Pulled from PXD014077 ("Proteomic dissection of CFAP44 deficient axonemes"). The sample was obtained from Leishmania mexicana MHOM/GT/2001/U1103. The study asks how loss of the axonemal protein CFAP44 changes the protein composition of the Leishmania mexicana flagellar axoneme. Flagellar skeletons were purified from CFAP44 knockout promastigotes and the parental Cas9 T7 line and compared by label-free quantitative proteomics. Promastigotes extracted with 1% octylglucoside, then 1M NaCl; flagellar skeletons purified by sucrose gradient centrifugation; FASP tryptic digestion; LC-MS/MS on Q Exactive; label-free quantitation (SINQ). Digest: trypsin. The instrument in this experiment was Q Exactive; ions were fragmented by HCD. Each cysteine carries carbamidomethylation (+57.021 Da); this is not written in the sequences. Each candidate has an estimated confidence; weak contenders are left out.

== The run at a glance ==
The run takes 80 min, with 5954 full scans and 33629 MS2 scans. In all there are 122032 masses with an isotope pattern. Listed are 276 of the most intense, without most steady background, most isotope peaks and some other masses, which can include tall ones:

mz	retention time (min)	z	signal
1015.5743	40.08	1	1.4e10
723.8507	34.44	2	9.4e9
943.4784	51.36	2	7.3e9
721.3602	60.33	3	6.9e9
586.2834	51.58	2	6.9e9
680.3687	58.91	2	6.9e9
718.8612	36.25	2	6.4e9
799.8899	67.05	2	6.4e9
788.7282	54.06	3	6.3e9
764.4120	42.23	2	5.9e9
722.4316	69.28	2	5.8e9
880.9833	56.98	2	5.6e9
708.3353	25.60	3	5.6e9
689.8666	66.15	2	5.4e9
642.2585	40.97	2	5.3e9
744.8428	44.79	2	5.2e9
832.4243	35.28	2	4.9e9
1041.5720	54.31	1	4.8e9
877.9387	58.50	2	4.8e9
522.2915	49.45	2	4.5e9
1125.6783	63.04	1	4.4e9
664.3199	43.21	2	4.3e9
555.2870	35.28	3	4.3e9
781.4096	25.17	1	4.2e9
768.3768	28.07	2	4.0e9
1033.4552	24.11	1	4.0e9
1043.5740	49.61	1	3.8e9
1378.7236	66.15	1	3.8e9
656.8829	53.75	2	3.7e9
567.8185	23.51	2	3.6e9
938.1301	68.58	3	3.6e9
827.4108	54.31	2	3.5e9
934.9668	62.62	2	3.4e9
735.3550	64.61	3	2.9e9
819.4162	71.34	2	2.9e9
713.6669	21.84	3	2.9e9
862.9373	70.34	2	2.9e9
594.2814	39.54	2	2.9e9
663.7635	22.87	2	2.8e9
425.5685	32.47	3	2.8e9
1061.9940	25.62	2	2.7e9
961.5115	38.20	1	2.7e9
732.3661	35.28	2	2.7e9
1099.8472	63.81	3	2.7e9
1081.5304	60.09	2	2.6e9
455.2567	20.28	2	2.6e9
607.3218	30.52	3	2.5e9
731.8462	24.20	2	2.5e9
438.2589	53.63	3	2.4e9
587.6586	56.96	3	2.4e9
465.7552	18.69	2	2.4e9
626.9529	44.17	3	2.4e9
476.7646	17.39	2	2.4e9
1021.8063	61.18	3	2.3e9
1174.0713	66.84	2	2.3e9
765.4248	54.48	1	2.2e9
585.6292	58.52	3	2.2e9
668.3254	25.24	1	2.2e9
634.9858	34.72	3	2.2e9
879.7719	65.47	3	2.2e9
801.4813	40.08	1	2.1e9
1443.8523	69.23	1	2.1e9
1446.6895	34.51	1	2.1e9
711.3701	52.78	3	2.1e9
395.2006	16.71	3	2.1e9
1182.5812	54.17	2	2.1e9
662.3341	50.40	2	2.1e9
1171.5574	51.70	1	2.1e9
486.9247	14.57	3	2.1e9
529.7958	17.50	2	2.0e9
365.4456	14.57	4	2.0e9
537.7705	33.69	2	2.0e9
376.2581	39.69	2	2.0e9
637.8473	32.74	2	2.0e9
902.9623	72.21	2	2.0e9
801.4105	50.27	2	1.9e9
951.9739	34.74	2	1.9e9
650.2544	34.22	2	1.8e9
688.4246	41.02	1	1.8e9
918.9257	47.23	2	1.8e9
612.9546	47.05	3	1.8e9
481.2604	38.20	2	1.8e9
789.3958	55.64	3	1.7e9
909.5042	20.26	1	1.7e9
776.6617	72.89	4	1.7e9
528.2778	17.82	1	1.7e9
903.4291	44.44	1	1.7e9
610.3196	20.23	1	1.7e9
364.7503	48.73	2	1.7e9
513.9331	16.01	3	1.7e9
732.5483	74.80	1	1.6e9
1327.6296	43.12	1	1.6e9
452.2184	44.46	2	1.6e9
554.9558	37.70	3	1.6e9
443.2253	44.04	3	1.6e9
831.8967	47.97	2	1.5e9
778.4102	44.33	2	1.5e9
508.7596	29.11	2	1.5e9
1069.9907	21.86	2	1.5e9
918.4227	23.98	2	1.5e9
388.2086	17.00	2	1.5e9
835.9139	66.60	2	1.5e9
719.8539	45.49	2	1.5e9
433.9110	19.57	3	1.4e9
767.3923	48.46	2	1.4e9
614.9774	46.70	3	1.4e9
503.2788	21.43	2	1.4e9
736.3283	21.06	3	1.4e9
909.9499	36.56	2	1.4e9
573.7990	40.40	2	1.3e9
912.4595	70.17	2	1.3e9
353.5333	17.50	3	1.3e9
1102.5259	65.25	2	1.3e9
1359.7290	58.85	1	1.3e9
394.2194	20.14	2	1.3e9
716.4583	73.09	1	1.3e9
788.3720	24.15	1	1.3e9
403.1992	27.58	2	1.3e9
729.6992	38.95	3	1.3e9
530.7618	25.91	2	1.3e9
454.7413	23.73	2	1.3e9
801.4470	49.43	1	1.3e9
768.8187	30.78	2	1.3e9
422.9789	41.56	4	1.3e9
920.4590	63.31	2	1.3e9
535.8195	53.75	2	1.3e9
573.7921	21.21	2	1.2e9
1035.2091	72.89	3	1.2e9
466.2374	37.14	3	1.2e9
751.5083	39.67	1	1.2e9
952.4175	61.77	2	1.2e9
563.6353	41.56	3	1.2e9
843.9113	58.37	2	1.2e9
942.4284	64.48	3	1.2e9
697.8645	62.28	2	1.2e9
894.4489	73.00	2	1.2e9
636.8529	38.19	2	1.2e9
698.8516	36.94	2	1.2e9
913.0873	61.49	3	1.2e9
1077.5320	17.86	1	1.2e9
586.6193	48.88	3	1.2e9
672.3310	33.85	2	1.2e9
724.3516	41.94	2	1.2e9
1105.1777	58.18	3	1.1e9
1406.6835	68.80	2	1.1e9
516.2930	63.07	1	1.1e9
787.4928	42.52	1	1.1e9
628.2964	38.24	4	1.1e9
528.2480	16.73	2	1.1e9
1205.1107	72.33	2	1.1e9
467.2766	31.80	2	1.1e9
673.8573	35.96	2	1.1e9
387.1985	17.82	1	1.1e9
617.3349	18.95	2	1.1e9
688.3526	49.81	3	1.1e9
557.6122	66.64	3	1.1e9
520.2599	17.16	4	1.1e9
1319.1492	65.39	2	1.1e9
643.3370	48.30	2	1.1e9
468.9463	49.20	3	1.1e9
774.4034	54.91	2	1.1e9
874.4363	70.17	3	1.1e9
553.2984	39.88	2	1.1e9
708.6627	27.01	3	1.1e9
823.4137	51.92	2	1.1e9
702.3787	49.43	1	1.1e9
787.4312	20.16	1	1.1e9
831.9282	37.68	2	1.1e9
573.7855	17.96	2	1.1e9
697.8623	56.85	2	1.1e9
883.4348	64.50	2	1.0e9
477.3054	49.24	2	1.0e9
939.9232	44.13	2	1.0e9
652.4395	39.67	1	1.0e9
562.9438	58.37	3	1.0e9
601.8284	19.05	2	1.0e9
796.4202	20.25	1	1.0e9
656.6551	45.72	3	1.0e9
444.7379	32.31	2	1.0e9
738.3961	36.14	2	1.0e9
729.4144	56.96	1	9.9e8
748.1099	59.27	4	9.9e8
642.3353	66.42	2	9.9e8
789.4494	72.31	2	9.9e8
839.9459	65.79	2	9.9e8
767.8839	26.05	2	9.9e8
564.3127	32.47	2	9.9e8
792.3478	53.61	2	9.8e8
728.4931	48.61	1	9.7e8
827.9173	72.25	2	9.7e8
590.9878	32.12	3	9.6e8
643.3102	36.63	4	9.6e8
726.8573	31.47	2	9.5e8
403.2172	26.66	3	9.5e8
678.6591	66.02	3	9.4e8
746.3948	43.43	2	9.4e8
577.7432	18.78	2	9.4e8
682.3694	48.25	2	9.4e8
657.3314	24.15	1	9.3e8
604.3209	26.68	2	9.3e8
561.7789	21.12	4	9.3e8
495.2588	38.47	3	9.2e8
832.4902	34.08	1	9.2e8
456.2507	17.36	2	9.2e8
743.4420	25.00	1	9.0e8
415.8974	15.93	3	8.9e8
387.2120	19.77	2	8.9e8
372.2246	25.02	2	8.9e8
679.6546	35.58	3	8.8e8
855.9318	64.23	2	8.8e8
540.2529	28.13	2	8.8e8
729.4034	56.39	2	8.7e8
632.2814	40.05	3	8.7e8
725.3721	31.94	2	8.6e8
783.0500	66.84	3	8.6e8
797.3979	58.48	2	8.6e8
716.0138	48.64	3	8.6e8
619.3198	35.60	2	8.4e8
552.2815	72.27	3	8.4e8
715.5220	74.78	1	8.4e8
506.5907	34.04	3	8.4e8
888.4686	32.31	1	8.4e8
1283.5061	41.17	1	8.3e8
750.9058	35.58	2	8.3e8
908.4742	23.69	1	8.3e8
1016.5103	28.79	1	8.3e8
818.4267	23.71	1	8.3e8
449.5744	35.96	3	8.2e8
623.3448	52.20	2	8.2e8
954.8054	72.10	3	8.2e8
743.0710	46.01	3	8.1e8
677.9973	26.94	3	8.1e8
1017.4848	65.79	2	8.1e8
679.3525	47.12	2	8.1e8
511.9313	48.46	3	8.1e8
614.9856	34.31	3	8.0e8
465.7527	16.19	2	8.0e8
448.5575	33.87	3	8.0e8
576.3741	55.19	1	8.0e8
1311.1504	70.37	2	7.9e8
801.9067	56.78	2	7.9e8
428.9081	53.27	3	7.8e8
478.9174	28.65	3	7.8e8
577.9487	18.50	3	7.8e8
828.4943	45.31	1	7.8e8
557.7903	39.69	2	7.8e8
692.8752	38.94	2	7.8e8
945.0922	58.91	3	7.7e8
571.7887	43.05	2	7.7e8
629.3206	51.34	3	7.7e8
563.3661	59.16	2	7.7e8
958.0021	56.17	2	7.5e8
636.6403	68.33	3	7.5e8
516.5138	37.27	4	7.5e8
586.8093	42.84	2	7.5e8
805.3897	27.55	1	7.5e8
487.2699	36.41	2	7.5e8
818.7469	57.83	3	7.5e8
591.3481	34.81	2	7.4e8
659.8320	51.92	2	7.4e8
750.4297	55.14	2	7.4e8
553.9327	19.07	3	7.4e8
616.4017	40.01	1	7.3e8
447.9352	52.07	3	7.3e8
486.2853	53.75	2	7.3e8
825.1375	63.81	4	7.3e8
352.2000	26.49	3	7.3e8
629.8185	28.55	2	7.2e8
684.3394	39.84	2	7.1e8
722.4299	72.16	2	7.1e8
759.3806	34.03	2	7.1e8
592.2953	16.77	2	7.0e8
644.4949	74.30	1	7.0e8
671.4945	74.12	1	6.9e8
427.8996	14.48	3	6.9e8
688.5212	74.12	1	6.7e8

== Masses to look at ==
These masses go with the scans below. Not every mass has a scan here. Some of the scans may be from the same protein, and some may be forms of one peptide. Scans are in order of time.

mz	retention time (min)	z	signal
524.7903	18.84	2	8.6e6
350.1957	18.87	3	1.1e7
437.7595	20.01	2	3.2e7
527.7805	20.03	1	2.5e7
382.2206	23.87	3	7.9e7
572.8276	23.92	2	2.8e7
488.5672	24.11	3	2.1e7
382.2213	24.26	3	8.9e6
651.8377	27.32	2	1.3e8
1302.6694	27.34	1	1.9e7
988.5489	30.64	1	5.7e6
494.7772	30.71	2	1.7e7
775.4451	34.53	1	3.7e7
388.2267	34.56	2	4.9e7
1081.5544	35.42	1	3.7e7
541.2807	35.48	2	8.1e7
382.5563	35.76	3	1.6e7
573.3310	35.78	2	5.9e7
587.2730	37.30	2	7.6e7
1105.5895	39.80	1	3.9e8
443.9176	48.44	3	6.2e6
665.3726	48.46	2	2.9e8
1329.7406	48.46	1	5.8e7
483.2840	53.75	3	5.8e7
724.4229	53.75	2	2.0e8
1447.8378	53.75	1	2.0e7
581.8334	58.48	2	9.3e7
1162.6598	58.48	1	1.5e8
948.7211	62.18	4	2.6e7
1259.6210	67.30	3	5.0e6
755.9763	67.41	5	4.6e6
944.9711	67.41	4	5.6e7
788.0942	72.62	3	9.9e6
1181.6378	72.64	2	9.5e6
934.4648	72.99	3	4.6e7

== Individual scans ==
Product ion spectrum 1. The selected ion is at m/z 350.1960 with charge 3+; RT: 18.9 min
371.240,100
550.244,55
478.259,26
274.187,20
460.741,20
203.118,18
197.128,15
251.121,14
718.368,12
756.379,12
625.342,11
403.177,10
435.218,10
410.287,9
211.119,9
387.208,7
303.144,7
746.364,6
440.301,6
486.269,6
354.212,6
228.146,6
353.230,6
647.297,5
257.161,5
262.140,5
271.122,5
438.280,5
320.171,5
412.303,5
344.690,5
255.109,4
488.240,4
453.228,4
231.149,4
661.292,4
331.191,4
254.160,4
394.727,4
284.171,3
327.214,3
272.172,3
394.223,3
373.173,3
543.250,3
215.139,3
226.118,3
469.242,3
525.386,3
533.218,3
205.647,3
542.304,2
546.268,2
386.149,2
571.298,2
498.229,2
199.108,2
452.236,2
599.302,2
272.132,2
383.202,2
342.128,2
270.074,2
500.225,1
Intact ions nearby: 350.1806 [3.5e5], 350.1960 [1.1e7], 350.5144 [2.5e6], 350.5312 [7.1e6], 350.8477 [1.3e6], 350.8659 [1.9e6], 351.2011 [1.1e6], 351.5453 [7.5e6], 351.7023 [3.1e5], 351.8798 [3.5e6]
Peptide: KFMRDPVR 0.99
Fragment assignments: y2-NH3 (257.16), y2 (274.19), y3-H2O (353.23), y3-NH3 (354.21), y3 (371.24), y6²⁺ (387.21), internal-MRD (403.18), internal-FMR (435.22), y7²⁺ (460.74), y4-NH3 (469.24), y4 (486.27), internal-MRDP (500.23), internal-FMRD (550.24), y5-NH3 (625.34), y6-NH3 (756.38)

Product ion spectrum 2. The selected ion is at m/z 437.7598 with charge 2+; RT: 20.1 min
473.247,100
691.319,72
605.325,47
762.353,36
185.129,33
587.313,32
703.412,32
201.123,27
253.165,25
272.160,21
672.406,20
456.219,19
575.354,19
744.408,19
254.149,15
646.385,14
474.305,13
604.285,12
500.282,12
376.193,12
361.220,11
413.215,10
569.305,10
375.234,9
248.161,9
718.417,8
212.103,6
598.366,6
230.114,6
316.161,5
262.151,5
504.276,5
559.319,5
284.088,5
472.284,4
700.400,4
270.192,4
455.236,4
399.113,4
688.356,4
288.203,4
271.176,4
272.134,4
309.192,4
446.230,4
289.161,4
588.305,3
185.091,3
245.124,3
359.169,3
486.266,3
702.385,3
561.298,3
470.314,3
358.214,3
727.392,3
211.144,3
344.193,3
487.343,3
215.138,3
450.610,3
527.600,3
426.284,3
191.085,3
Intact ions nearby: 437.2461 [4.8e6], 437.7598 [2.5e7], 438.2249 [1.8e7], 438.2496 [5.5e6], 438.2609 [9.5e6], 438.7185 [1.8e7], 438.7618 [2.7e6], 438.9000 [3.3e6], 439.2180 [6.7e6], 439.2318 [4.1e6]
Peptide: LRTESLR 0.99
Fragment assignments: b2-NH3 (253.17), b2 (270.19), y2-NH3 (271.18), y2 (288.20), y3 (375.23), a4 (472.28), y4-H2O (486.27), b4 (500.28), y4 (504.28), a5 (559.32), b5-H2O (569.31), b5 (587.31), y5 (605.33), a6 (672.41), b6 (700.40)

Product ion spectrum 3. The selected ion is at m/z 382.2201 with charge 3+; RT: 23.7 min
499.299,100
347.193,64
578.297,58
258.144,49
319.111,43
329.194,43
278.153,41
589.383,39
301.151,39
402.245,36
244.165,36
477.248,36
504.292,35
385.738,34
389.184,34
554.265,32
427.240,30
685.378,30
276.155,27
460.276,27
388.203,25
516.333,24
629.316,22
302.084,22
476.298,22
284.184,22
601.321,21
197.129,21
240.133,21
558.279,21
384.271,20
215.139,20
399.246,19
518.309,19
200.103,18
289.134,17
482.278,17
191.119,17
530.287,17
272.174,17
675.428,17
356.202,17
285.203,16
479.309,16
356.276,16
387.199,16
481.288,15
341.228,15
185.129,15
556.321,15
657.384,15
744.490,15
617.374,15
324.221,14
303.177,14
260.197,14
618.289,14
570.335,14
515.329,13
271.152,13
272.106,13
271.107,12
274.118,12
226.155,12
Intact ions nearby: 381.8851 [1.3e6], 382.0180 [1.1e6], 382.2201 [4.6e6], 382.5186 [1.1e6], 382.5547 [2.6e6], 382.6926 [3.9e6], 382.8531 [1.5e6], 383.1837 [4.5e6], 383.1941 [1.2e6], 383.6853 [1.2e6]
Peptide: RKVDWIAEK 0.99
Fragment assignments: y2-H2O (258.14), y2 (276.16), b2 (285.20), y3 (347.19), a3 (356.28), b3 (384.27), y4 (460.28), b4-H2O (481.29), b4 (499.30), a5 (657.38), b5 (685.38)

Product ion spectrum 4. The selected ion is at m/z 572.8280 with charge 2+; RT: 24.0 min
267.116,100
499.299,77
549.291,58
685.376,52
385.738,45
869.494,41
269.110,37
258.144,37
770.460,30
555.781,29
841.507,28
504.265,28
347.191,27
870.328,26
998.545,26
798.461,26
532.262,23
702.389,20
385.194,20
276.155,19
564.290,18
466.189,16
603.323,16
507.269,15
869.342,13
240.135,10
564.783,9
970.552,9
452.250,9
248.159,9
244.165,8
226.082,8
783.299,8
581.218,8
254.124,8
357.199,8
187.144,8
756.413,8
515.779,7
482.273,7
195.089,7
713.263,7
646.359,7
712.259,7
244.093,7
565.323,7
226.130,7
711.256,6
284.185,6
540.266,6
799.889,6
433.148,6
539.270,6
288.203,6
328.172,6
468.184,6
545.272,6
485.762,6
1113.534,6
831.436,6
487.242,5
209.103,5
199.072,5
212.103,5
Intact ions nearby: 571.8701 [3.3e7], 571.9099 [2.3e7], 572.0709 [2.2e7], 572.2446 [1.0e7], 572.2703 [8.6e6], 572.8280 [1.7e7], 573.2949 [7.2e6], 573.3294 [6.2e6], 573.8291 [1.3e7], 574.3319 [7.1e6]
Same neutral mass as scan 3, in a different charge state and at about the same time. Recurring here: that scan's b4, b5, y2 and y3.
Peptide: RKVDWIAEK 0.99
Fragment assignments: y2-H2O (258.14), y2 (276.16), y3 (347.19), b4-NH3 (482.27), b4 (499.30), y5 (646.36), b5 (685.38), a6 (770.46), b6 (798.46), a7 (841.51), b7 (869.49), b8 (998.55)

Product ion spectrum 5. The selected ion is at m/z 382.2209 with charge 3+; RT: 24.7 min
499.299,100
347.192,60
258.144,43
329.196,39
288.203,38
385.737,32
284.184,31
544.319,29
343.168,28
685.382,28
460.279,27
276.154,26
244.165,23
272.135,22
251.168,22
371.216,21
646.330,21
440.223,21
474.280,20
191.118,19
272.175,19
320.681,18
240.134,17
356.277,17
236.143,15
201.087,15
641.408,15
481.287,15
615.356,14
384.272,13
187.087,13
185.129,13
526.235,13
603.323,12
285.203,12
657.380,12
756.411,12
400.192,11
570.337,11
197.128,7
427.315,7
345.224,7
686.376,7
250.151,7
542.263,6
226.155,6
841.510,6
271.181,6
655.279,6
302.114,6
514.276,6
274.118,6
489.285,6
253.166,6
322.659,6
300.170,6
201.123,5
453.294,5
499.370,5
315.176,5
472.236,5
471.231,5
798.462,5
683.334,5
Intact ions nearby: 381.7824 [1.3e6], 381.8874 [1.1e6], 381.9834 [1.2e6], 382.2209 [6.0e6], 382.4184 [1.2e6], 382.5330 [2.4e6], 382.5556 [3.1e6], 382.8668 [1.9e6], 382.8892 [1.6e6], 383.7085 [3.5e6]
The same neutral mass as scan 4, in a different charge state. The peaks in common include scan 4's b4, b5, b6, y2 and y3.
Peptide: RKVDWIAEK 0.99
Fragment assignments: b4²⁺ (250.15), y2-H2O (258.14), y2 (276.15), b2 (285.20), y3 (347.19), a3 (356.28), b3 (384.27), y4 (460.28), b4-H2O (481.29), b4 (499.30), a5 (657.38), b5 (685.38), b6 (798.46)

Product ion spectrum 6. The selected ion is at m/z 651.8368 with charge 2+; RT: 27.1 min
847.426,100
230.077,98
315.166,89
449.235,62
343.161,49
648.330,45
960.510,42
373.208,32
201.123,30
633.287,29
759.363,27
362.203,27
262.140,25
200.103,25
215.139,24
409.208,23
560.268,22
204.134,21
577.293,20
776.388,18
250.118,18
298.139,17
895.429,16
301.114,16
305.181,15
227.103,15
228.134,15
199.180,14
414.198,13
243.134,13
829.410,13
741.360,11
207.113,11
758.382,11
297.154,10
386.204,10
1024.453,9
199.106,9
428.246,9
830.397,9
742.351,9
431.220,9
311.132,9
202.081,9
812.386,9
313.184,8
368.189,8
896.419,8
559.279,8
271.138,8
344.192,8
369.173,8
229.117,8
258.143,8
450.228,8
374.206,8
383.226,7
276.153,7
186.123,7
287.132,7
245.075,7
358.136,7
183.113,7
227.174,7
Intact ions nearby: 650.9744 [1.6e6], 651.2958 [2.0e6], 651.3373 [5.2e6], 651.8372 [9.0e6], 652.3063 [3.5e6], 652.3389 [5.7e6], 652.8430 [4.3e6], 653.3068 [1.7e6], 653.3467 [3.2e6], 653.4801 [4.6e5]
Peptide: GGDIIAQAQSGTGK 0.99
Fragment assignments: y2-H2O (186.12), internal-II-CO (199.18), internal-AQ (200.10), internal-DI-CO (201.12), a3 (202.08), y2 (204.13), internal-II (227.17), internal-DI (229.12), b3 (230.08), internal-AQA (271.14), y3 (305.18), internal-IAQ (313.18), a4 (315.17), b4 (343.16), y4-H2O (344.19), y4 (362.20), y5-H2O (431.22), y5 (449.24), y6-H2O (559.28), y6-NH3 (560.27), y6 (577.29), y7 (648.33), y8-H2O (758.38), y8-NH3 (759.36), y8 (776.39), y9-H2O (829.41), y9-NH3 (830.40), y9 (847.43), y10 (960.51)

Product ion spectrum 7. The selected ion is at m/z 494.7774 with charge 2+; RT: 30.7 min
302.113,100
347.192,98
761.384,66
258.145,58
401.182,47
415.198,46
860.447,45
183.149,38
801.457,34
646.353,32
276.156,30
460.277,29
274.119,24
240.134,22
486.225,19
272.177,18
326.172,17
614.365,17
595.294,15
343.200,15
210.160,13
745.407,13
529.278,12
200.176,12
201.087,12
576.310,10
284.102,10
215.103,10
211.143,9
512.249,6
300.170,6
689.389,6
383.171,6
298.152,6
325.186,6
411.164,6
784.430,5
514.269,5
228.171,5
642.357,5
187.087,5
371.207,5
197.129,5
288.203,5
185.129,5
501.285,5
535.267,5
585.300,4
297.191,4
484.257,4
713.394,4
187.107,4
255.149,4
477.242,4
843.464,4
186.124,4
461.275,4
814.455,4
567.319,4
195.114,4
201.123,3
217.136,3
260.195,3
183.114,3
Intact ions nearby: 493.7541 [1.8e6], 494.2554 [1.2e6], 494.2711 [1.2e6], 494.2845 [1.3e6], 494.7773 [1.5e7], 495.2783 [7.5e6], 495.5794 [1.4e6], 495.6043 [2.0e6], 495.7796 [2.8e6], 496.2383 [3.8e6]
Against scan 3, this peptide measures about 156.10 Da lighter. Recurring here: that scan's y2, y3 and y4. Moved by the same mass: that scan's b3 to 228.17 (b2 here), b4 to 343.20 (b3 here), b5 to 529.28 (b4 here).
Peptide: KVDWIAEK 0.99
Fragment assignments: internal-IA (185.13), internal-VD-CO (187.11), a2 (200.18), internal-AE (201.09), b2-H2O (210.16), b2-NH3 (211.14), internal-VD (215.10), b2 (228.17), y2-H2O (258.15), internal-WI-CO (272.18), internal-DW-CO (274.12), y2 (276.16), internal-WI (300.17), internal-DW (302.11), b3-H2O (325.19), b3-NH3 (326.17), b3 (343.20), y3 (347.19), internal-WIA (371.21), internal-VDW (401.18), internal-DWI (415.20), y4 (460.28), a4 (501.29), b4-NH3 (512.25), internal-VDWI (514.27), b4 (529.28), a5 (614.37), b5 (642.36), y5 (646.35), b6 (713.39), y6 (761.38), y7 (860.45)

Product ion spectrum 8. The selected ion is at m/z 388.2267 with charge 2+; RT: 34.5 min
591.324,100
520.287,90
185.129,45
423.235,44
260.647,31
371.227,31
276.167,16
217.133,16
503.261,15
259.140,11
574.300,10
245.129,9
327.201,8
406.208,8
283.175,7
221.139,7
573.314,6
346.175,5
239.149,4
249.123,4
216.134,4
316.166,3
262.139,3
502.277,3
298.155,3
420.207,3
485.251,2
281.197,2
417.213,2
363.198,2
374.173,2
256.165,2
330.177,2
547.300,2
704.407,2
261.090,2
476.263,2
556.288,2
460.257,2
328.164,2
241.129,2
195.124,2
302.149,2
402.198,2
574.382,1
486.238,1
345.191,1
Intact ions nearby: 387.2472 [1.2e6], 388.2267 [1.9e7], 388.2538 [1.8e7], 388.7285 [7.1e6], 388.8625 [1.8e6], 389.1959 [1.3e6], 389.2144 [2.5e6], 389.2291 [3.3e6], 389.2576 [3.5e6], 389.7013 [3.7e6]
Peptide: AIAPFTR 0.99
Fragment assignments: b2 (185.13), internal-PF-CO (217.13), internal-PF (245.13), internal-FT (249.12), b3 (256.17), y2-NH3 (259.14), y4²⁺ (260.65), y2 (276.17), internal-APF (316.17), internal-PFT-H2O (328.16), internal-PFT (346.18), y3-NH3 (406.21), internal-APFT (417.21), y3 (423.24), y4-H2O (502.28), y4-NH3 (503.26), y4 (520.29), y5-H2O (573.31), y5-NH3 (574.30), y5 (591.32), y6 (704.41)

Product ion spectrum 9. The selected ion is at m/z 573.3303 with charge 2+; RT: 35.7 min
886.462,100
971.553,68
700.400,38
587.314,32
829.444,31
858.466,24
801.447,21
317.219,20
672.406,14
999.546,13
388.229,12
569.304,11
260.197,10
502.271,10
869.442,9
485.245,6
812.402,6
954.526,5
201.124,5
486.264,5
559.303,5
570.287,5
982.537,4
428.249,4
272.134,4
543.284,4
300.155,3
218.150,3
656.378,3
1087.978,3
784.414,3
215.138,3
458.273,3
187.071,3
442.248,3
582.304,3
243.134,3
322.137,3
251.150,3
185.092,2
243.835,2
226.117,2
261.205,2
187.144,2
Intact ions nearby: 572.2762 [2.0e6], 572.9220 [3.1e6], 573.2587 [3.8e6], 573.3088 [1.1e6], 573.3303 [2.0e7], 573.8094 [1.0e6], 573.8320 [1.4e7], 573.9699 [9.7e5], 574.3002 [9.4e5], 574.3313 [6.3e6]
Peptide: RESLTLEGIK 0.99
Fragment assignments: internal-EG (187.07), internal-LT-CO (187.14), internal-SL (201.12), internal-LT (215.14), internal-LE (243.13), y2 (260.20), internal-LEG (300.16), y3 (317.22), y4-H2O (428.25), a4 (458.27), b4 (486.26), b5-H2O (569.30), b5-NH3 (570.29), b5 (587.31), a6 (672.41), b6 (700.40), a7 (801.45), b7 (829.44), a8 (858.47), b8-NH3 (869.44), b8 (886.46), a9 (971.55), b9 (999.55)

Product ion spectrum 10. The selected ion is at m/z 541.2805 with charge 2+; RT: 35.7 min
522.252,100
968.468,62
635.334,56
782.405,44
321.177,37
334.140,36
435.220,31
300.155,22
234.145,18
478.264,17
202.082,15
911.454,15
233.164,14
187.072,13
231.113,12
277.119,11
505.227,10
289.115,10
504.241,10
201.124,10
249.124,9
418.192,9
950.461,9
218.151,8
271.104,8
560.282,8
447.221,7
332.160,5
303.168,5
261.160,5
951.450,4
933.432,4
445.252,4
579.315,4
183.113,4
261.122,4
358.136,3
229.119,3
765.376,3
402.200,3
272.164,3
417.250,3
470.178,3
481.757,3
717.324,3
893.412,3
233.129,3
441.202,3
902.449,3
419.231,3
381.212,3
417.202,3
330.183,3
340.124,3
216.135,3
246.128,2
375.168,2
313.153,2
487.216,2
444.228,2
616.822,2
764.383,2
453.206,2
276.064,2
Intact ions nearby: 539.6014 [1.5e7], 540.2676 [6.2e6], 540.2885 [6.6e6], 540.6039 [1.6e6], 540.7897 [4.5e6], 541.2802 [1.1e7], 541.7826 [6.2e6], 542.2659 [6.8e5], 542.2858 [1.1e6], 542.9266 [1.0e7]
Peptide: IGEFLSNSSK 0.99
Fragment assignments: internal-LS-H2O (183.11), internal-GE (187.07), internal-LS (201.12), internal-SN (202.08), y2-H2O (216.14), internal-FL-CO (233.16), y2 (234.15), internal-EF-CO (249.12), internal-FL (261.16), internal-SNS-H2O (271.10), a3 (272.16), internal-EF (277.12), internal-SNS (289.12), b3 (300.16), y3-H2O (303.17), y3 (321.18), internal-GEF (334.14), internal-LSNS (402.20), y4-NH3 (418.19), a4 (419.23), y4 (435.22), b4 (447.22), y5-H2O (504.24), y5-NH3 (505.23), y5 (522.25), y6 (635.33), y7-NH3 (765.38), y7 (782.41), y8 (911.45), y9-H2O (950.46), y9-NH3 (951.45), y9 (968.47)

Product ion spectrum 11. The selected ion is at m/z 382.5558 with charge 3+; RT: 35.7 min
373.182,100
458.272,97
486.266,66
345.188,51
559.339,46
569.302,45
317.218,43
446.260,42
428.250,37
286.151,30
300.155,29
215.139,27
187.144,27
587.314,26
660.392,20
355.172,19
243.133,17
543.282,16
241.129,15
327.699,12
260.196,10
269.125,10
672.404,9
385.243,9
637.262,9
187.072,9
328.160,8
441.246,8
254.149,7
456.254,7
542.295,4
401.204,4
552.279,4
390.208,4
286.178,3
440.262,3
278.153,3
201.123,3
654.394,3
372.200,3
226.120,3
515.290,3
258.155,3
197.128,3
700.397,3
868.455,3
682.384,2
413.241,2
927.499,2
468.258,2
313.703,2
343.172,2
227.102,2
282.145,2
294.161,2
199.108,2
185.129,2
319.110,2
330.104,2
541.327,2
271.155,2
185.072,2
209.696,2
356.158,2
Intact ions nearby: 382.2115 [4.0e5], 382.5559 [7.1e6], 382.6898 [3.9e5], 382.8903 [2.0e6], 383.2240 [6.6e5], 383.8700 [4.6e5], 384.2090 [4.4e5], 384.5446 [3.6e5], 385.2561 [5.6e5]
The same neutral mass as scan 9, at another charge and at about the same time. The peaks in common include scan 9's b4, b5, b6, y2 and y3.
Peptide: RESLTLEGIK 0.99
Fragment assignments: internal-EG (187.07), internal-LT-CO (187.14), internal-LT-H2O (197.13), internal-SL (201.12), internal-LT (215.14), internal-LE (243.13), a2 (258.16), y2 (260.20), b2-NH3 (269.13), internal-LEG-H2O (282.15), b2 (286.15), b5²⁺ (294.16), internal-LEG (300.16), y3 (317.22), a3 (345.19), b3-H2O (355.17), b3-NH3 (356.16), b3 (373.18), internal-TLEG (401.20), internal-LEGI (413.24), y4-H2O (428.25), y4 (446.26), a4 (458.27), b4-H2O (468.26), b4 (486.27), y5 (559.34), b5-H2O (569.30), b5 (587.31), y6 (660.39), a6 (672.40), b6-H2O (682.38), b6 (700.40), b8-H2O (868.46)

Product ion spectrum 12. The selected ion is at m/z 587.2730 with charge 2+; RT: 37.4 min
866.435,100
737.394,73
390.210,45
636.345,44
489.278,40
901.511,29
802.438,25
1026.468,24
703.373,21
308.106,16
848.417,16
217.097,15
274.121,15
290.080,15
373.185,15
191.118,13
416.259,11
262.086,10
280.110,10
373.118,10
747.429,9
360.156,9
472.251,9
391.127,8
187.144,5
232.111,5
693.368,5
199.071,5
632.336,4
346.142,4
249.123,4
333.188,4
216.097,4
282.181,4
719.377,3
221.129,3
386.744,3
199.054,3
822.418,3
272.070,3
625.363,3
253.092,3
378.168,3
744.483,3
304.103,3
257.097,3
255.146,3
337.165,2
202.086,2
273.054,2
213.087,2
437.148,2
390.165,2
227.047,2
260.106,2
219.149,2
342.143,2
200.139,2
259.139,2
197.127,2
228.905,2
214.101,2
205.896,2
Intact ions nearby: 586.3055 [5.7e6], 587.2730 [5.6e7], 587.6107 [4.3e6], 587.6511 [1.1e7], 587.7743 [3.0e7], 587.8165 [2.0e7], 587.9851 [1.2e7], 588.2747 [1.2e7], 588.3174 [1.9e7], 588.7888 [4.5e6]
Peptide: FCETFVGGTR 0.99
Fragment assignments: internal-GGT (216.10), internal-TF-CO (221.13), internal-TF (249.12), y2-NH3 (259.14), internal-CE-CO (262.09), internal-CE-H2O (272.07), a2 (280.11), internal-CE (290.08), b2 (308.11), y3 (333.19), internal-ETF-H2O (360.16), internal-CET-H2O (373.12), y4-NH3 (373.19), internal-ETF (378.17), y4 (390.21), internal-CET (391.13), b3 (437.15), y5-NH3 (472.25), y5 (489.28), y6 (636.35), y7-H2O (719.38), y7 (737.39), y8-H2O (848.42), y8 (866.44), y9 (1026.47)
Looks chimeric with: LCVVATDVAAR, 2+, precursor 587.82. Ions: b2 (274.12), y4 (416.26), y6 (632.34), y7 (703.37), y8 (802.44), y9 (901.51)

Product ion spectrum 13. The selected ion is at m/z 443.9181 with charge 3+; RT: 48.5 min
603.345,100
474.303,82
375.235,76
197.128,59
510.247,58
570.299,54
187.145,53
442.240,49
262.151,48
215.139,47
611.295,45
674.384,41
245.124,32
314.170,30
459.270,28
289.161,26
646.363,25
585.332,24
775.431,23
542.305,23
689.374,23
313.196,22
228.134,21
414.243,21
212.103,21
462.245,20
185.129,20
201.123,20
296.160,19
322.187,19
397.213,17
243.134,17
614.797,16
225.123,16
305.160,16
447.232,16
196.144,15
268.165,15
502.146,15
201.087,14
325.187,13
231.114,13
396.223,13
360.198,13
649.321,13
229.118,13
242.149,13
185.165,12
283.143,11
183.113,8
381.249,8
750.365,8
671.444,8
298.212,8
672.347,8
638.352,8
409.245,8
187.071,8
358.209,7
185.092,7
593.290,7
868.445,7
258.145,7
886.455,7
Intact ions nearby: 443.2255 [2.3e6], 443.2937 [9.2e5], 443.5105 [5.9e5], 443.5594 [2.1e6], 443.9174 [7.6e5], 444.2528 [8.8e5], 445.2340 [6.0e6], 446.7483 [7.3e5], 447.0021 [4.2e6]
Peptide: ELALQTAEVISR 0.99
Fragment assignments: a2 (215.14), b2-H2O (225.12), b2 (243.13), y2-NH3 (245.12), y2 (262.15), b3-H2O (296.16), internal-LAL (298.21), b3 (314.17), y3-NH3 (358.21), y3 (375.24), b4-H2O (409.25), y4 (474.30), y5-H2O (585.33), y5 (603.35), b6-H2O (638.35), y6 (674.38), y7 (775.43), y8-NH3 (886.46)
Looks chimeric with: RVGEQFTGMFR, 3+, precursor 443.22. Ions: b3 (313.20), y2 (322.19), b4 (442.24), y4 (510.25), b5 (570.30), y5 (611.30)

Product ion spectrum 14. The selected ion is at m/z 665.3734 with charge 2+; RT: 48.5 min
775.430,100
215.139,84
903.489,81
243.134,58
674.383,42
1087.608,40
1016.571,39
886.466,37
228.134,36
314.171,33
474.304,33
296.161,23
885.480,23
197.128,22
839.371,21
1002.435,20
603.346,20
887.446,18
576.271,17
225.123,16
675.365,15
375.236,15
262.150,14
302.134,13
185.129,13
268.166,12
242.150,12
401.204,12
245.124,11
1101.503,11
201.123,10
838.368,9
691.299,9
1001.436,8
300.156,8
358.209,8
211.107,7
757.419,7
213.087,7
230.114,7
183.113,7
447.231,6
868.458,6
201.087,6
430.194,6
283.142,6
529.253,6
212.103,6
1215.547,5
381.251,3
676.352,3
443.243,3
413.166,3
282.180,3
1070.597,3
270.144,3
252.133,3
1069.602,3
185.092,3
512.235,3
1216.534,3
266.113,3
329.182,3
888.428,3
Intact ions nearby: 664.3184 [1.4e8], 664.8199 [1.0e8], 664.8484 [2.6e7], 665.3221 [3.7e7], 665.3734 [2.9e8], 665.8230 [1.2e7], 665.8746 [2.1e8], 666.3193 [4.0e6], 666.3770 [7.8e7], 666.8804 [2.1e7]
Same neutral mass as scan 13, in a different charge state and at about the same time. The peaks in common include that scan's b2, b3, y2, y3, y4, y5, y6 and y7.
Peptide: ELALQTAEVISR 0.99
Fragment assignments: internal-IS-H2O (183.11), internal-LA (185.13), internal-AE (201.09), internal-IS (201.12), internal-QT-H2O (212.10), a2 (215.14), b2-H2O (225.12), internal-QT (230.11), internal-LQ (242.15), b2 (243.13), y2-NH3 (245.12), y2 (262.15), b3-H2O (296.16), internal-AEV (300.16), internal-TAE (302.13), b3 (314.17), y6-NH3²⁺ (329.18), y3-NH3 (358.21), y3 (375.24), internal-TAEV (401.20), internal-QTAE (430.19), y8-H2O²⁺ (443.24), y4 (474.30), y5 (603.35), y6 (674.38), y7-H2O (757.42), y7 (775.43), y8-H2O (885.48), y8-NH3 (886.47), y8 (903.49), y9 (1016.57), y10-H2O (1069.60), y10-H2O iso1 (1070.60), y10 (1087.61)
Looks chimeric with: INVYFDESAGGR, 2+, precursor 664.32. Ions: b2 (228.13), y5 (447.23), y6 (576.27), y7 (691.30), y8 (838.37), y9 (1001.44)

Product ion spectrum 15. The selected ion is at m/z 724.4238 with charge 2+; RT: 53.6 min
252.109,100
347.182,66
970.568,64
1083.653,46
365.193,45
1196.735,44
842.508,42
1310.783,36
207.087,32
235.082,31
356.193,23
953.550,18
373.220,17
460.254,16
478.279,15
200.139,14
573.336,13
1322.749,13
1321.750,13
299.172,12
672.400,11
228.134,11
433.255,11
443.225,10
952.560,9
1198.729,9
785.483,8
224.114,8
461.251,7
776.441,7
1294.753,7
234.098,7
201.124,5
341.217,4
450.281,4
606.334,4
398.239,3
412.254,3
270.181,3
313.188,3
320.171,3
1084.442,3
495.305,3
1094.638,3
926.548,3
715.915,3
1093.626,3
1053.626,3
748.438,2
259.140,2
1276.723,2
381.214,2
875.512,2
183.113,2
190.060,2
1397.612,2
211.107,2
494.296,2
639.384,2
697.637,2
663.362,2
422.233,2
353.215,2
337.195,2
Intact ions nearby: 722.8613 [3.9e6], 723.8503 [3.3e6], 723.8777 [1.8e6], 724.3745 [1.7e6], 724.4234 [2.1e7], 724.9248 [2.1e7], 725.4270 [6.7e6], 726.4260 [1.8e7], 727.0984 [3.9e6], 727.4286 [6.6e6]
Peptide: HNLIQGLVLSPTR 0.99
Fragment assignments: internal-LS-H2O (183.11), internal-NL-CO (200.14), internal-LS (201.12), a2 (224.11), internal-NL (228.13), b2-H2O (234.10), b2-NH3 (235.08), b2 (252.11), y2-NH3 (259.14), internal-GLV (270.18), internal-IQG (299.17), a3 (337.20), internal-NLI (341.22), b3-H2O (347.18), y3-NH3 (356.19), b3 (365.19), y3 (373.22), internal-QGLV (398.24), internal-LIQG (412.25), y4-NH3 (443.23), a4 (450.28), y4 (460.25), b4-NH3 (461.25), b4 (478.28), y5 (573.34), b5 (606.33), b6 (663.36), y6 (672.40), prec-NH3²⁺ (715.92), b7 (776.44), y7 (785.48), y8 (842.51), b8 (875.51), y9-H2O (952.56), y9-NH3 (953.55), y9 (970.57), y10 (1083.65), y11 (1196.74), y12 (1310.78)

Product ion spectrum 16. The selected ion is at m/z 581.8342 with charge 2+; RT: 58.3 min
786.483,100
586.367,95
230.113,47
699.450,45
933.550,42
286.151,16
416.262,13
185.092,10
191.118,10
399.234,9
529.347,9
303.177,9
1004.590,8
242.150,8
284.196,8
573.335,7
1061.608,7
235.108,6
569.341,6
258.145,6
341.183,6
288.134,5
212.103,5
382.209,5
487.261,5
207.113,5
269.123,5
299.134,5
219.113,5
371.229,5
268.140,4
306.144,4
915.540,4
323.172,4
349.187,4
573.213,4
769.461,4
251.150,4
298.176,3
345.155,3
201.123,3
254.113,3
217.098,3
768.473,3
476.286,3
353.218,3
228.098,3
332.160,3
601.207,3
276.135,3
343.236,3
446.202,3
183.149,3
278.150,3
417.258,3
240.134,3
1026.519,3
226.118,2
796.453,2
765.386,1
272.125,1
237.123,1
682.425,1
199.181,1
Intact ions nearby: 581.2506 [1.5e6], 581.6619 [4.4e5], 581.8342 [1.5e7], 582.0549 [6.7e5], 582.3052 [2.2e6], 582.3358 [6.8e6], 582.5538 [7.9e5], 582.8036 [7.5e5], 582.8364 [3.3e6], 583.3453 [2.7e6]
Peptide: TGAFSIGLLQR 0.99
Fragment assignments: internal-AF-CO (191.12), internal-SI (201.12), internal-FS-CO (207.11), b3-H2O (212.10), internal-FS-H2O (217.10), internal-AF (219.11), b3 (230.11), internal-FS (235.11), internal-SIG-H2O (240.13), internal-LQ (242.15), internal-SIG (258.15), internal-GAF (276.14), internal-IGL (284.20), y2-NH3 (286.15), internal-AFS-H2O (288.13), y2 (303.18), internal-AFS (306.14), internal-SIGL (371.23), y3-NH3 (399.23), y3 (416.26), b5-H2O (446.20), y4 (529.35), y5-NH3 (569.34), y5 (586.37), y6-NH3 (682.43), y6 (699.45), y7-H2O (768.47), y7-NH3 (769.46), y7 (786.48), y8-H2O (915.54), y8 (933.55), y9 (1004.59), y10 (1061.61)

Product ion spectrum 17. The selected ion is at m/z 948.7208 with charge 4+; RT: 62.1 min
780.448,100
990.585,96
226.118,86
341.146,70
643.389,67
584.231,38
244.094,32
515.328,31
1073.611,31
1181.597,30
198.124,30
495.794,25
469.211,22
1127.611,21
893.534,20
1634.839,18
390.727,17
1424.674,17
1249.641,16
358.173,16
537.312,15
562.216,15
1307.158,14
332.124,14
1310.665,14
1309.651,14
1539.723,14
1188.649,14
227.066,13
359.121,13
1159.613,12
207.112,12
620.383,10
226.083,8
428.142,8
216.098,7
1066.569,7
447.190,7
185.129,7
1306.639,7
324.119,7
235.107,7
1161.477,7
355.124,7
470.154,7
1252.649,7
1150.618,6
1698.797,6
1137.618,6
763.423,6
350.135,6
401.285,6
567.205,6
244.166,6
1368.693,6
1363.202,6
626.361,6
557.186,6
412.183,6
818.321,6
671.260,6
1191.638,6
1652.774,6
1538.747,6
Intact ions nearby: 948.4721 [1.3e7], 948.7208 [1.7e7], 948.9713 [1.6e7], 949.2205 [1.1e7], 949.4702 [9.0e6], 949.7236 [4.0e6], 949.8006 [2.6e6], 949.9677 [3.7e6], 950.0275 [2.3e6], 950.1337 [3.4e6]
Peptide: IAPQDQDSFLDDQPGVRPIPSFDDM[+15.9949]PLHQNLLR via the M+1 peak 0.85
Fragment assignments: b2 (185.13), internal-DSF-H2O (332.12), internal-PQD (341.15), internal-DSF (350.14), internal-DQD (359.12), y6²⁺ (390.73), y3 (401.29), internal-APQD (412.18), internal-PSFD (447.19), y8²⁺ (495.79), y4 (515.33), internal-PSFDD (562.22), internal-PQDQD (584.23), y5-NH3 (626.36), y5 (643.39), internal-PQDQDS (671.26), y6-NH3 (763.42), y6 (780.45), y7 (893.53), y8 (990.59), y20-CH4SO²⁺ (1127.61), y9 (1137.62), y20²⁺ (1159.61), y10-CH4SO (1188.65), y10 (1252.65), y14-CH4SO (1634.84)

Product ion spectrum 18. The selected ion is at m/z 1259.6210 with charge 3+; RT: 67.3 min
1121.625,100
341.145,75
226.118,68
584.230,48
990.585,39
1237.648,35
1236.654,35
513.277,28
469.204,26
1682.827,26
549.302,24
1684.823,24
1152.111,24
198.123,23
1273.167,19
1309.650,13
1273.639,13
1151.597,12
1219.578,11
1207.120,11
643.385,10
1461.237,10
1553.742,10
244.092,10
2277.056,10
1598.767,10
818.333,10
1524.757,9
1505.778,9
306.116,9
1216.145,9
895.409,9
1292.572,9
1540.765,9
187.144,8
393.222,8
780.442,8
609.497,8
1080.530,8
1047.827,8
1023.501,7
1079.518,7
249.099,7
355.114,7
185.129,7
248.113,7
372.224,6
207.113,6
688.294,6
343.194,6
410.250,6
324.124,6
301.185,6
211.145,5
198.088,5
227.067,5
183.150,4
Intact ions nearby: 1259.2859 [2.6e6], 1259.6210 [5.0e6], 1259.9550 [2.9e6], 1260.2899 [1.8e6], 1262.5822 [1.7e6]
Peptide: IAPQDQDSFLDDQ[+0.9840]PGVRPIPSFDDMPLHQNLLR via the M+1 peak 0.85
Fragment assignments: b2 (185.13), internal-PQD (341.15), internal-PGVR (410.25), internal-PQDQ (469.20), internal-PQDQD (584.23), y5 (643.39), y6 (780.44), y8 (990.59), y9 (1121.63), y20²⁺ (1151.60), y21-H2O²⁺ (1207.12), y21²⁺ (1216.15), y10 (1236.65), y10 iso1 (1237.65), y22²⁺ (1273.64), y25²⁺ (1461.24), y27-NH3²⁺ (1553.74), y14 (1682.83)

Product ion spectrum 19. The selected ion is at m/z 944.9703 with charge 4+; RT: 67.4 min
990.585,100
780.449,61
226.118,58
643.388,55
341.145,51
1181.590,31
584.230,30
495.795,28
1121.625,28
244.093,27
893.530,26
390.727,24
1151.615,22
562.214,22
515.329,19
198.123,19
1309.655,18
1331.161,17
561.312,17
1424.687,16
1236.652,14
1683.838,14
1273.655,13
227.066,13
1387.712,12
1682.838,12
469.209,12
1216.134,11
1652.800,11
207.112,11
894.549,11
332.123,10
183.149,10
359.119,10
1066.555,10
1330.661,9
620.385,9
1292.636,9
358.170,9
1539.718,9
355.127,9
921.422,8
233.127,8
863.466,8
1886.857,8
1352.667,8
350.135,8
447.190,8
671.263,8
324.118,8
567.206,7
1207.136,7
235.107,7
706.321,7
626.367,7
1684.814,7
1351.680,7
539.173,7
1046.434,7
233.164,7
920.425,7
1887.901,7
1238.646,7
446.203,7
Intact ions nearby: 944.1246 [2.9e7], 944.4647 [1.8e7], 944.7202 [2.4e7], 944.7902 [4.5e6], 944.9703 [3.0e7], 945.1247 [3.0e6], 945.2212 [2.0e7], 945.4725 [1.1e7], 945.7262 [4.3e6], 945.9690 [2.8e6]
Peptide: IAPQDQDSFLDDQ[+0.9840]PGVRPIPSFDDMPLHQNLLR via the M+1 peak 0.80; or IAPQDQDSFLDDQPGVRPIPSFDDMPLHQNLLR via the M+2 peak 0.05
Deamidation and a 13C precursor both add about 1 Da.
Fragment assignments under the best match: internal-PQ-CO (198.12), internal-SF-CO (207.11), internal-PQ (226.12), internal-SF (235.11), internal-QD (244.09), internal-DSF-H2O (332.12), internal-PQD (341.15), internal-DSF (350.14), internal-DQD (359.12), y6²⁺ (390.73), internal-PSFD (447.19), y8²⁺ (495.80), y4 (515.33), y9²⁺ (561.31), internal-PSFDD (562.21), internal-PQDQD (584.23), internal-PGVRPI (620.39), y5-NH3 (626.37), y5 (643.39), internal-PQDQDS (671.26), y6 (780.45), y7 (893.53), y8 (990.59), y9 (1121.63), y20²⁺ (1151.62), y21-H2O²⁺ (1207.14), y21²⁺ (1216.13), y10 (1236.65), y22²⁺ (1273.66), y23²⁺ (1331.16), y11 (1351.68), y24²⁺ (1387.71), y14 (1682.84), y14 iso1 (1683.84)

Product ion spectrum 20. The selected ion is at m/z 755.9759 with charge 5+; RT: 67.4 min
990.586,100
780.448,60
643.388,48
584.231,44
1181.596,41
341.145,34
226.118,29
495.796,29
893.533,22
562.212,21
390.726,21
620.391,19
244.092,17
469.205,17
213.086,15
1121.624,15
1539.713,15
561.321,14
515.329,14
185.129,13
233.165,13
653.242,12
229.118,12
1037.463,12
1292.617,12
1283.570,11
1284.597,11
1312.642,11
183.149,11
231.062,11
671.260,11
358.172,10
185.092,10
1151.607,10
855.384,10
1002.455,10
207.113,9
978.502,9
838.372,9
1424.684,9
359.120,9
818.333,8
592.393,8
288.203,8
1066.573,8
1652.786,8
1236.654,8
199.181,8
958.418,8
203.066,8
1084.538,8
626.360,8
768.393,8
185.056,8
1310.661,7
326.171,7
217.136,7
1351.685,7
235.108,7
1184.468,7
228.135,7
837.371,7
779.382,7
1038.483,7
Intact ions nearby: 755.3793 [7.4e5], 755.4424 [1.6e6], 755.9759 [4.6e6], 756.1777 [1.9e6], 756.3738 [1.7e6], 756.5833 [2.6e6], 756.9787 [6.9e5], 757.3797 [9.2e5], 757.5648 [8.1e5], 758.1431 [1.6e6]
Peptide: IAPQDQDSFLDDQPGVRPIPSFDDMPLHQNLLR via the M+1 peak 0.80; or IAPQDQDSFLDDQ[+0.9840]PGVRPIPSFDDMPLHQNLLR 0.10
Deamidation and a 13C precursor both add about 1 Da.
Fragment assignments under the best match: internal-DS-H2O (185.06), internal-PS (185.09), b2 (185.13), internal-DS (203.07), internal-SF-CO (207.11), internal-PQ (226.12), internal-NL (228.14), internal-LD (229.12), internal-DD (231.06), internal-SF (235.11), internal-QD (244.09), y2 (288.20), internal-PQD (341.15), internal-DQD (359.12), y6²⁺ (390.73), internal-PQDQ (469.21), y8²⁺ (495.80), y4 (515.33), y9²⁺ (561.32), internal-PSFDD (562.21), internal-PQDQD (584.23), internal-PGVRPI (620.39), y5-NH3 (626.36), y5 (643.39), internal-PQDQDS (671.26), y6 (780.45), b8-H2O (837.37), b8-H2O iso1 (838.37), b8 (855.38), y7 (893.53), y8 (990.59), b9 (1002.46), y9 (1121.62), y20²⁺ (1151.61), y10 (1236.65), y11 (1351.69)

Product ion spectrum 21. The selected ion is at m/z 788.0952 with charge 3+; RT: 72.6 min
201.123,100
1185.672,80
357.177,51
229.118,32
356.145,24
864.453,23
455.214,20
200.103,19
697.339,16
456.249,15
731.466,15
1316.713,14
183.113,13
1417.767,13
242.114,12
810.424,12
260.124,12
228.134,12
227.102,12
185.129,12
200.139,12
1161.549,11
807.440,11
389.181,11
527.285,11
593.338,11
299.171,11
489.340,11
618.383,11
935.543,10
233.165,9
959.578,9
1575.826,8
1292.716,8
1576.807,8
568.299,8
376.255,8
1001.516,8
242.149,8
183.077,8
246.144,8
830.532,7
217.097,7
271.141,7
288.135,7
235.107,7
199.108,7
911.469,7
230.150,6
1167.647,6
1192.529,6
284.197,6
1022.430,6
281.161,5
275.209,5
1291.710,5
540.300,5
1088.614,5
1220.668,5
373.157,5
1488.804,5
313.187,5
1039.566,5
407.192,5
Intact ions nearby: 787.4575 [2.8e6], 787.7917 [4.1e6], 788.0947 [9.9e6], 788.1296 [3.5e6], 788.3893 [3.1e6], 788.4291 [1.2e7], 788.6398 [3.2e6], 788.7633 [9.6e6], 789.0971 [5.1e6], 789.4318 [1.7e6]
Peptide: DIQVALFSATMPEEVLELTKK 0.99
Fragment assignments: internal-AL (185.13), internal-PE-CO (199.11), internal-QV-CO (200.14), a2 (201.12), internal-FS-H2O (217.10), internal-PE (227.10), internal-QV (228.13), b2 (229.12), internal-TK (230.15), internal-FS (235.11), internal-SAT-H2O (242.11), internal-IQ (242.15), internal-SAT (260.12), y2 (275.21), internal-VAL (284.20), internal-QVA (299.17), internal-PEE (356.15), b3 (357.18), y3 (376.26), internal-FSAT (407.19), internal-PEEV (455.21), b4 (456.25), y4 (489.34), b5 (527.29), internal-PEEVL (568.30), y10²⁺ (593.34), y5 (618.38), internal-PEEVLE (697.34), y6 (731.47), y7 (830.53), y8 (959.58), y9 (1088.61), y10-H2O (1167.65), y10 (1185.67), y11 (1316.71), y12 (1417.77), y13 (1488.80), y14 (1575.83)

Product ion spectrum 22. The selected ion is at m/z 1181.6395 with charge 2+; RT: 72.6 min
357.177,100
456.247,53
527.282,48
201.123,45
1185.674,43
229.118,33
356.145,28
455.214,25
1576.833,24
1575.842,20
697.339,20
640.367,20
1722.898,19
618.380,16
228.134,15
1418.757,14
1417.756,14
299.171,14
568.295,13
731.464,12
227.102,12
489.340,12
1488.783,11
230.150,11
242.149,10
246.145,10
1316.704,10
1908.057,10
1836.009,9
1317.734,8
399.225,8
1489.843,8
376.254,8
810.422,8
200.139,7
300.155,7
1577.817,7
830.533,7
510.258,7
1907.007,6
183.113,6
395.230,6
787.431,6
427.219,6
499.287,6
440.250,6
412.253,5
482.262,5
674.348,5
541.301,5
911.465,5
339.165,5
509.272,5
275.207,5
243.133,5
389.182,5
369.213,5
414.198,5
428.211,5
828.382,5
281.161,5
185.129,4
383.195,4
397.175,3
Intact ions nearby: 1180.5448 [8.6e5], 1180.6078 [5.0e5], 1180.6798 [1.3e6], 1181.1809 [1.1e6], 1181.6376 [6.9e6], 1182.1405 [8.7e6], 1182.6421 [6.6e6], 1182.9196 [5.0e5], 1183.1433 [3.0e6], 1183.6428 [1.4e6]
The same neutral mass as scan 21, at another charge and at about the same time. Shared peaks include that scan's y5, y6, y7, y10, y11, y12, y13 and y14.
Peptide: DIQVALFSATMPEEVLELTKK 0.99
Fragment assignments: internal-AL (185.13), internal-QV-CO (200.14), a2 (201.12), internal-PE (227.10), internal-QV (228.13), b2 (229.12), internal-TK (230.15), internal-IQ (242.15), internal-LE (243.13), y2 (275.21), internal-QVA (299.17), b3-H2O (339.17), internal-PEE (356.15), b3 (357.18), y3 (376.25), internal-IQVA (412.25), internal-PEEV (455.21), b4 (456.25), y4 (489.34), a5 (499.29), b5-H2O (509.27), b5-NH3 (510.26), b5 (527.28), internal-PEEVL (568.30), y5 (618.38), b6 (640.37), internal-PEEVLE (697.34), y6 (731.46), b7 (787.43), y7 (830.53), y10 (1185.67), y11 (1316.70), y12 (1417.76), y12 iso1 (1418.76), y13 (1488.78), y14 (1575.84), y14 iso1 (1576.83), y15 (1722.90), y17 (1907.01)

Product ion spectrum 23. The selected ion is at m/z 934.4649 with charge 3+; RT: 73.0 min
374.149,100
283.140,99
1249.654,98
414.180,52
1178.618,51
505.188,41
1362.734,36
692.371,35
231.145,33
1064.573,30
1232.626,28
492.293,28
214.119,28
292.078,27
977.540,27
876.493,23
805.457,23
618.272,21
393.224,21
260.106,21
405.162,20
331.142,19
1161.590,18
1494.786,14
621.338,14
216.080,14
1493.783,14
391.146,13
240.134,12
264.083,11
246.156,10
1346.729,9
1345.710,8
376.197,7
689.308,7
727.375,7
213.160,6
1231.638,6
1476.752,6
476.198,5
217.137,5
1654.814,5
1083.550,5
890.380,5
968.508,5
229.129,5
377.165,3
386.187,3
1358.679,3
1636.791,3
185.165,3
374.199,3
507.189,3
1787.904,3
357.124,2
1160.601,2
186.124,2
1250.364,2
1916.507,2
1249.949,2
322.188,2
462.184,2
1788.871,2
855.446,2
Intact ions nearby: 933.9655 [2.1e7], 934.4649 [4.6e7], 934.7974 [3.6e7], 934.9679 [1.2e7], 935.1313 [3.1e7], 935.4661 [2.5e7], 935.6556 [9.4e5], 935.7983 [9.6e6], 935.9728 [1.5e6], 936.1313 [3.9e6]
Peptide: VLVLDEADEMLSQGFADQIYEIFR 0.90
Fragment assignments: a2 (185.17), b2 (213.16), y2 (322.19), y5 (727.38), b8 (855.45), y7 (968.51), y8 (1083.55), y11 (1358.68)

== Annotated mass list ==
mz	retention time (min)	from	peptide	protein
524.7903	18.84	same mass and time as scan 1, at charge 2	KFMRDPVR	Probable eukaryotic initiation factor 4A (E9AJG4)
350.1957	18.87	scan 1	KFMRDPVR	Probable eukaryotic initiation factor 4A (E9AJG4)
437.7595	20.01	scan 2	LRTESLR	Probable eukaryotic initiation factor 4A (E9AJG4)
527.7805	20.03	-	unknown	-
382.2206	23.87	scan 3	RKVDWIAEK	Probable eukaryotic initiation factor 4A (E9AJG4)
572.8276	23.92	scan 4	RKVDWIAEK	Probable eukaryotic initiation factor 4A (E9AJG4)
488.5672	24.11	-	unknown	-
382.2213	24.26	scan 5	RKVDWIAEK	Probable eukaryotic initiation factor 4A (E9AJG4)
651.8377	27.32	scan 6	GGDIIAQAQSGTGK	Probable eukaryotic initiation factor 4A (E9AJG4)
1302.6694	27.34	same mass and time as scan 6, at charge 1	GGDIIAQAQSGTGK	Probable eukaryotic initiation factor 4A (E9AJG4)
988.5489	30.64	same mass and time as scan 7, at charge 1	KVDWIAEK	Probable eukaryotic initiation factor 4A (E9AJG4)
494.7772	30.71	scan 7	KVDWIAEK	Probable eukaryotic initiation factor 4A (E9AJG4)
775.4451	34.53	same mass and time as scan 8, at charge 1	AIAPFTR	Probable eukaryotic initiation factor 4A (E9AJG4)
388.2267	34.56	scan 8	AIAPFTR	Probable eukaryotic initiation factor 4A (E9AJG4)
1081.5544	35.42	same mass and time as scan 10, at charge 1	IGEFLSNSSK	Probable eukaryotic initiation factor 4A (E9AJG4)
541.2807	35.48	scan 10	IGEFLSNSSK	Probable eukaryotic initiation factor 4A (E9AJG4)
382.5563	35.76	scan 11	RESLTLEGIK	Probable eukaryotic initiation factor 4A (E9AJG4)
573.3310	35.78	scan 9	RESLTLEGIK	Probable eukaryotic initiation factor 4A (E9AJG4)
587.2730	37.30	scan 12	FCETFVGGTR	Probable eukaryotic initiation factor 4A (E9AJG4)
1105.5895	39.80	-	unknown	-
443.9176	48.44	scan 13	ELALQTAEVISR	Probable eukaryotic initiation factor 4A (E9AJG4)
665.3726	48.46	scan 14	ELALQTAEVISR	Probable eukaryotic initiation factor 4A (E9AJG4)
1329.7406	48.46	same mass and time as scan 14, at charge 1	ELALQTAEVISR	Probable eukaryotic initiation factor 4A (E9AJG4)
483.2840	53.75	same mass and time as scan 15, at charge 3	HNLIQGLVLSPTR	Probable eukaryotic initiation factor 4A (E9AJG4)
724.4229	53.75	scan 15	HNLIQGLVLSPTR	Probable eukaryotic initiation factor 4A (E9AJG4)
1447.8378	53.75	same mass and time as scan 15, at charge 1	HNLIQGLVLSPTR	Probable eukaryotic initiation factor 4A (E9AJG4)
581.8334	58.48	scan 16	TGAFSIGLLQR	Probable eukaryotic initiation factor 4A (E9AJG4)
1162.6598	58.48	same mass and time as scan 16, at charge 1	TGAFSIGLLQR	Probable eukaryotic initiation factor 4A (E9AJG4)
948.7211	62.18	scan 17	IAPQDQDSFLDDQPGVRPIPSFDDM[+15.9949]PLHQNLLR via the M+1 peak	Probable eukaryotic initiation factor 4A (E9AJG4)
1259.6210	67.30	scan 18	IAPQDQDSFLDDQ[+0.9840]PGVRPIPSFDDMPLHQNLLR via the M+1 peak	Probable eukaryotic initiation factor 4A (E9AJG4)
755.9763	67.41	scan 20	IAPQDQDSFLDDQPGVRPIPSFDDMPLHQNLLR via the M+1 peak (uncertain)	Probable eukaryotic initiation factor 4A (E9AJG4)
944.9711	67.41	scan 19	IAPQDQDSFLDDQ[+0.9840]PGVRPIPSFDDMPLHQNLLR via the M+1 peak (uncertain)	Probable eukaryotic initiation factor 4A (E9AJG4)
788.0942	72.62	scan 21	DIQVALFSATMPEEVLELTKK	Probable eukaryotic initiation factor 4A (E9AJG4)
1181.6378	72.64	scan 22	DIQVALFSATMPEEVLELTKK	Probable eukaryotic initiation factor 4A (E9AJG4)
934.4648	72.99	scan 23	VLVLDEADEMLSQGFADQIYEIFR	Probable eukaryotic initiation factor 4A (E9AJG4)

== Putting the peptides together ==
- Scans 1, 2, 3, 4, 5, 6, 7, 8, 9, 10, 11, 12, 13, 14, 15, 16, 17, 18, 19, 20, 21, 22 and 23: 15 peptides of Probable eukaryotic initiation factor 4A (LMXM_01_0770, E9AJG4). These scans cover residues 60-92, 109-140, 145-189, 220-250, 255-282, 287-296 and 331-339 of its 456 residues.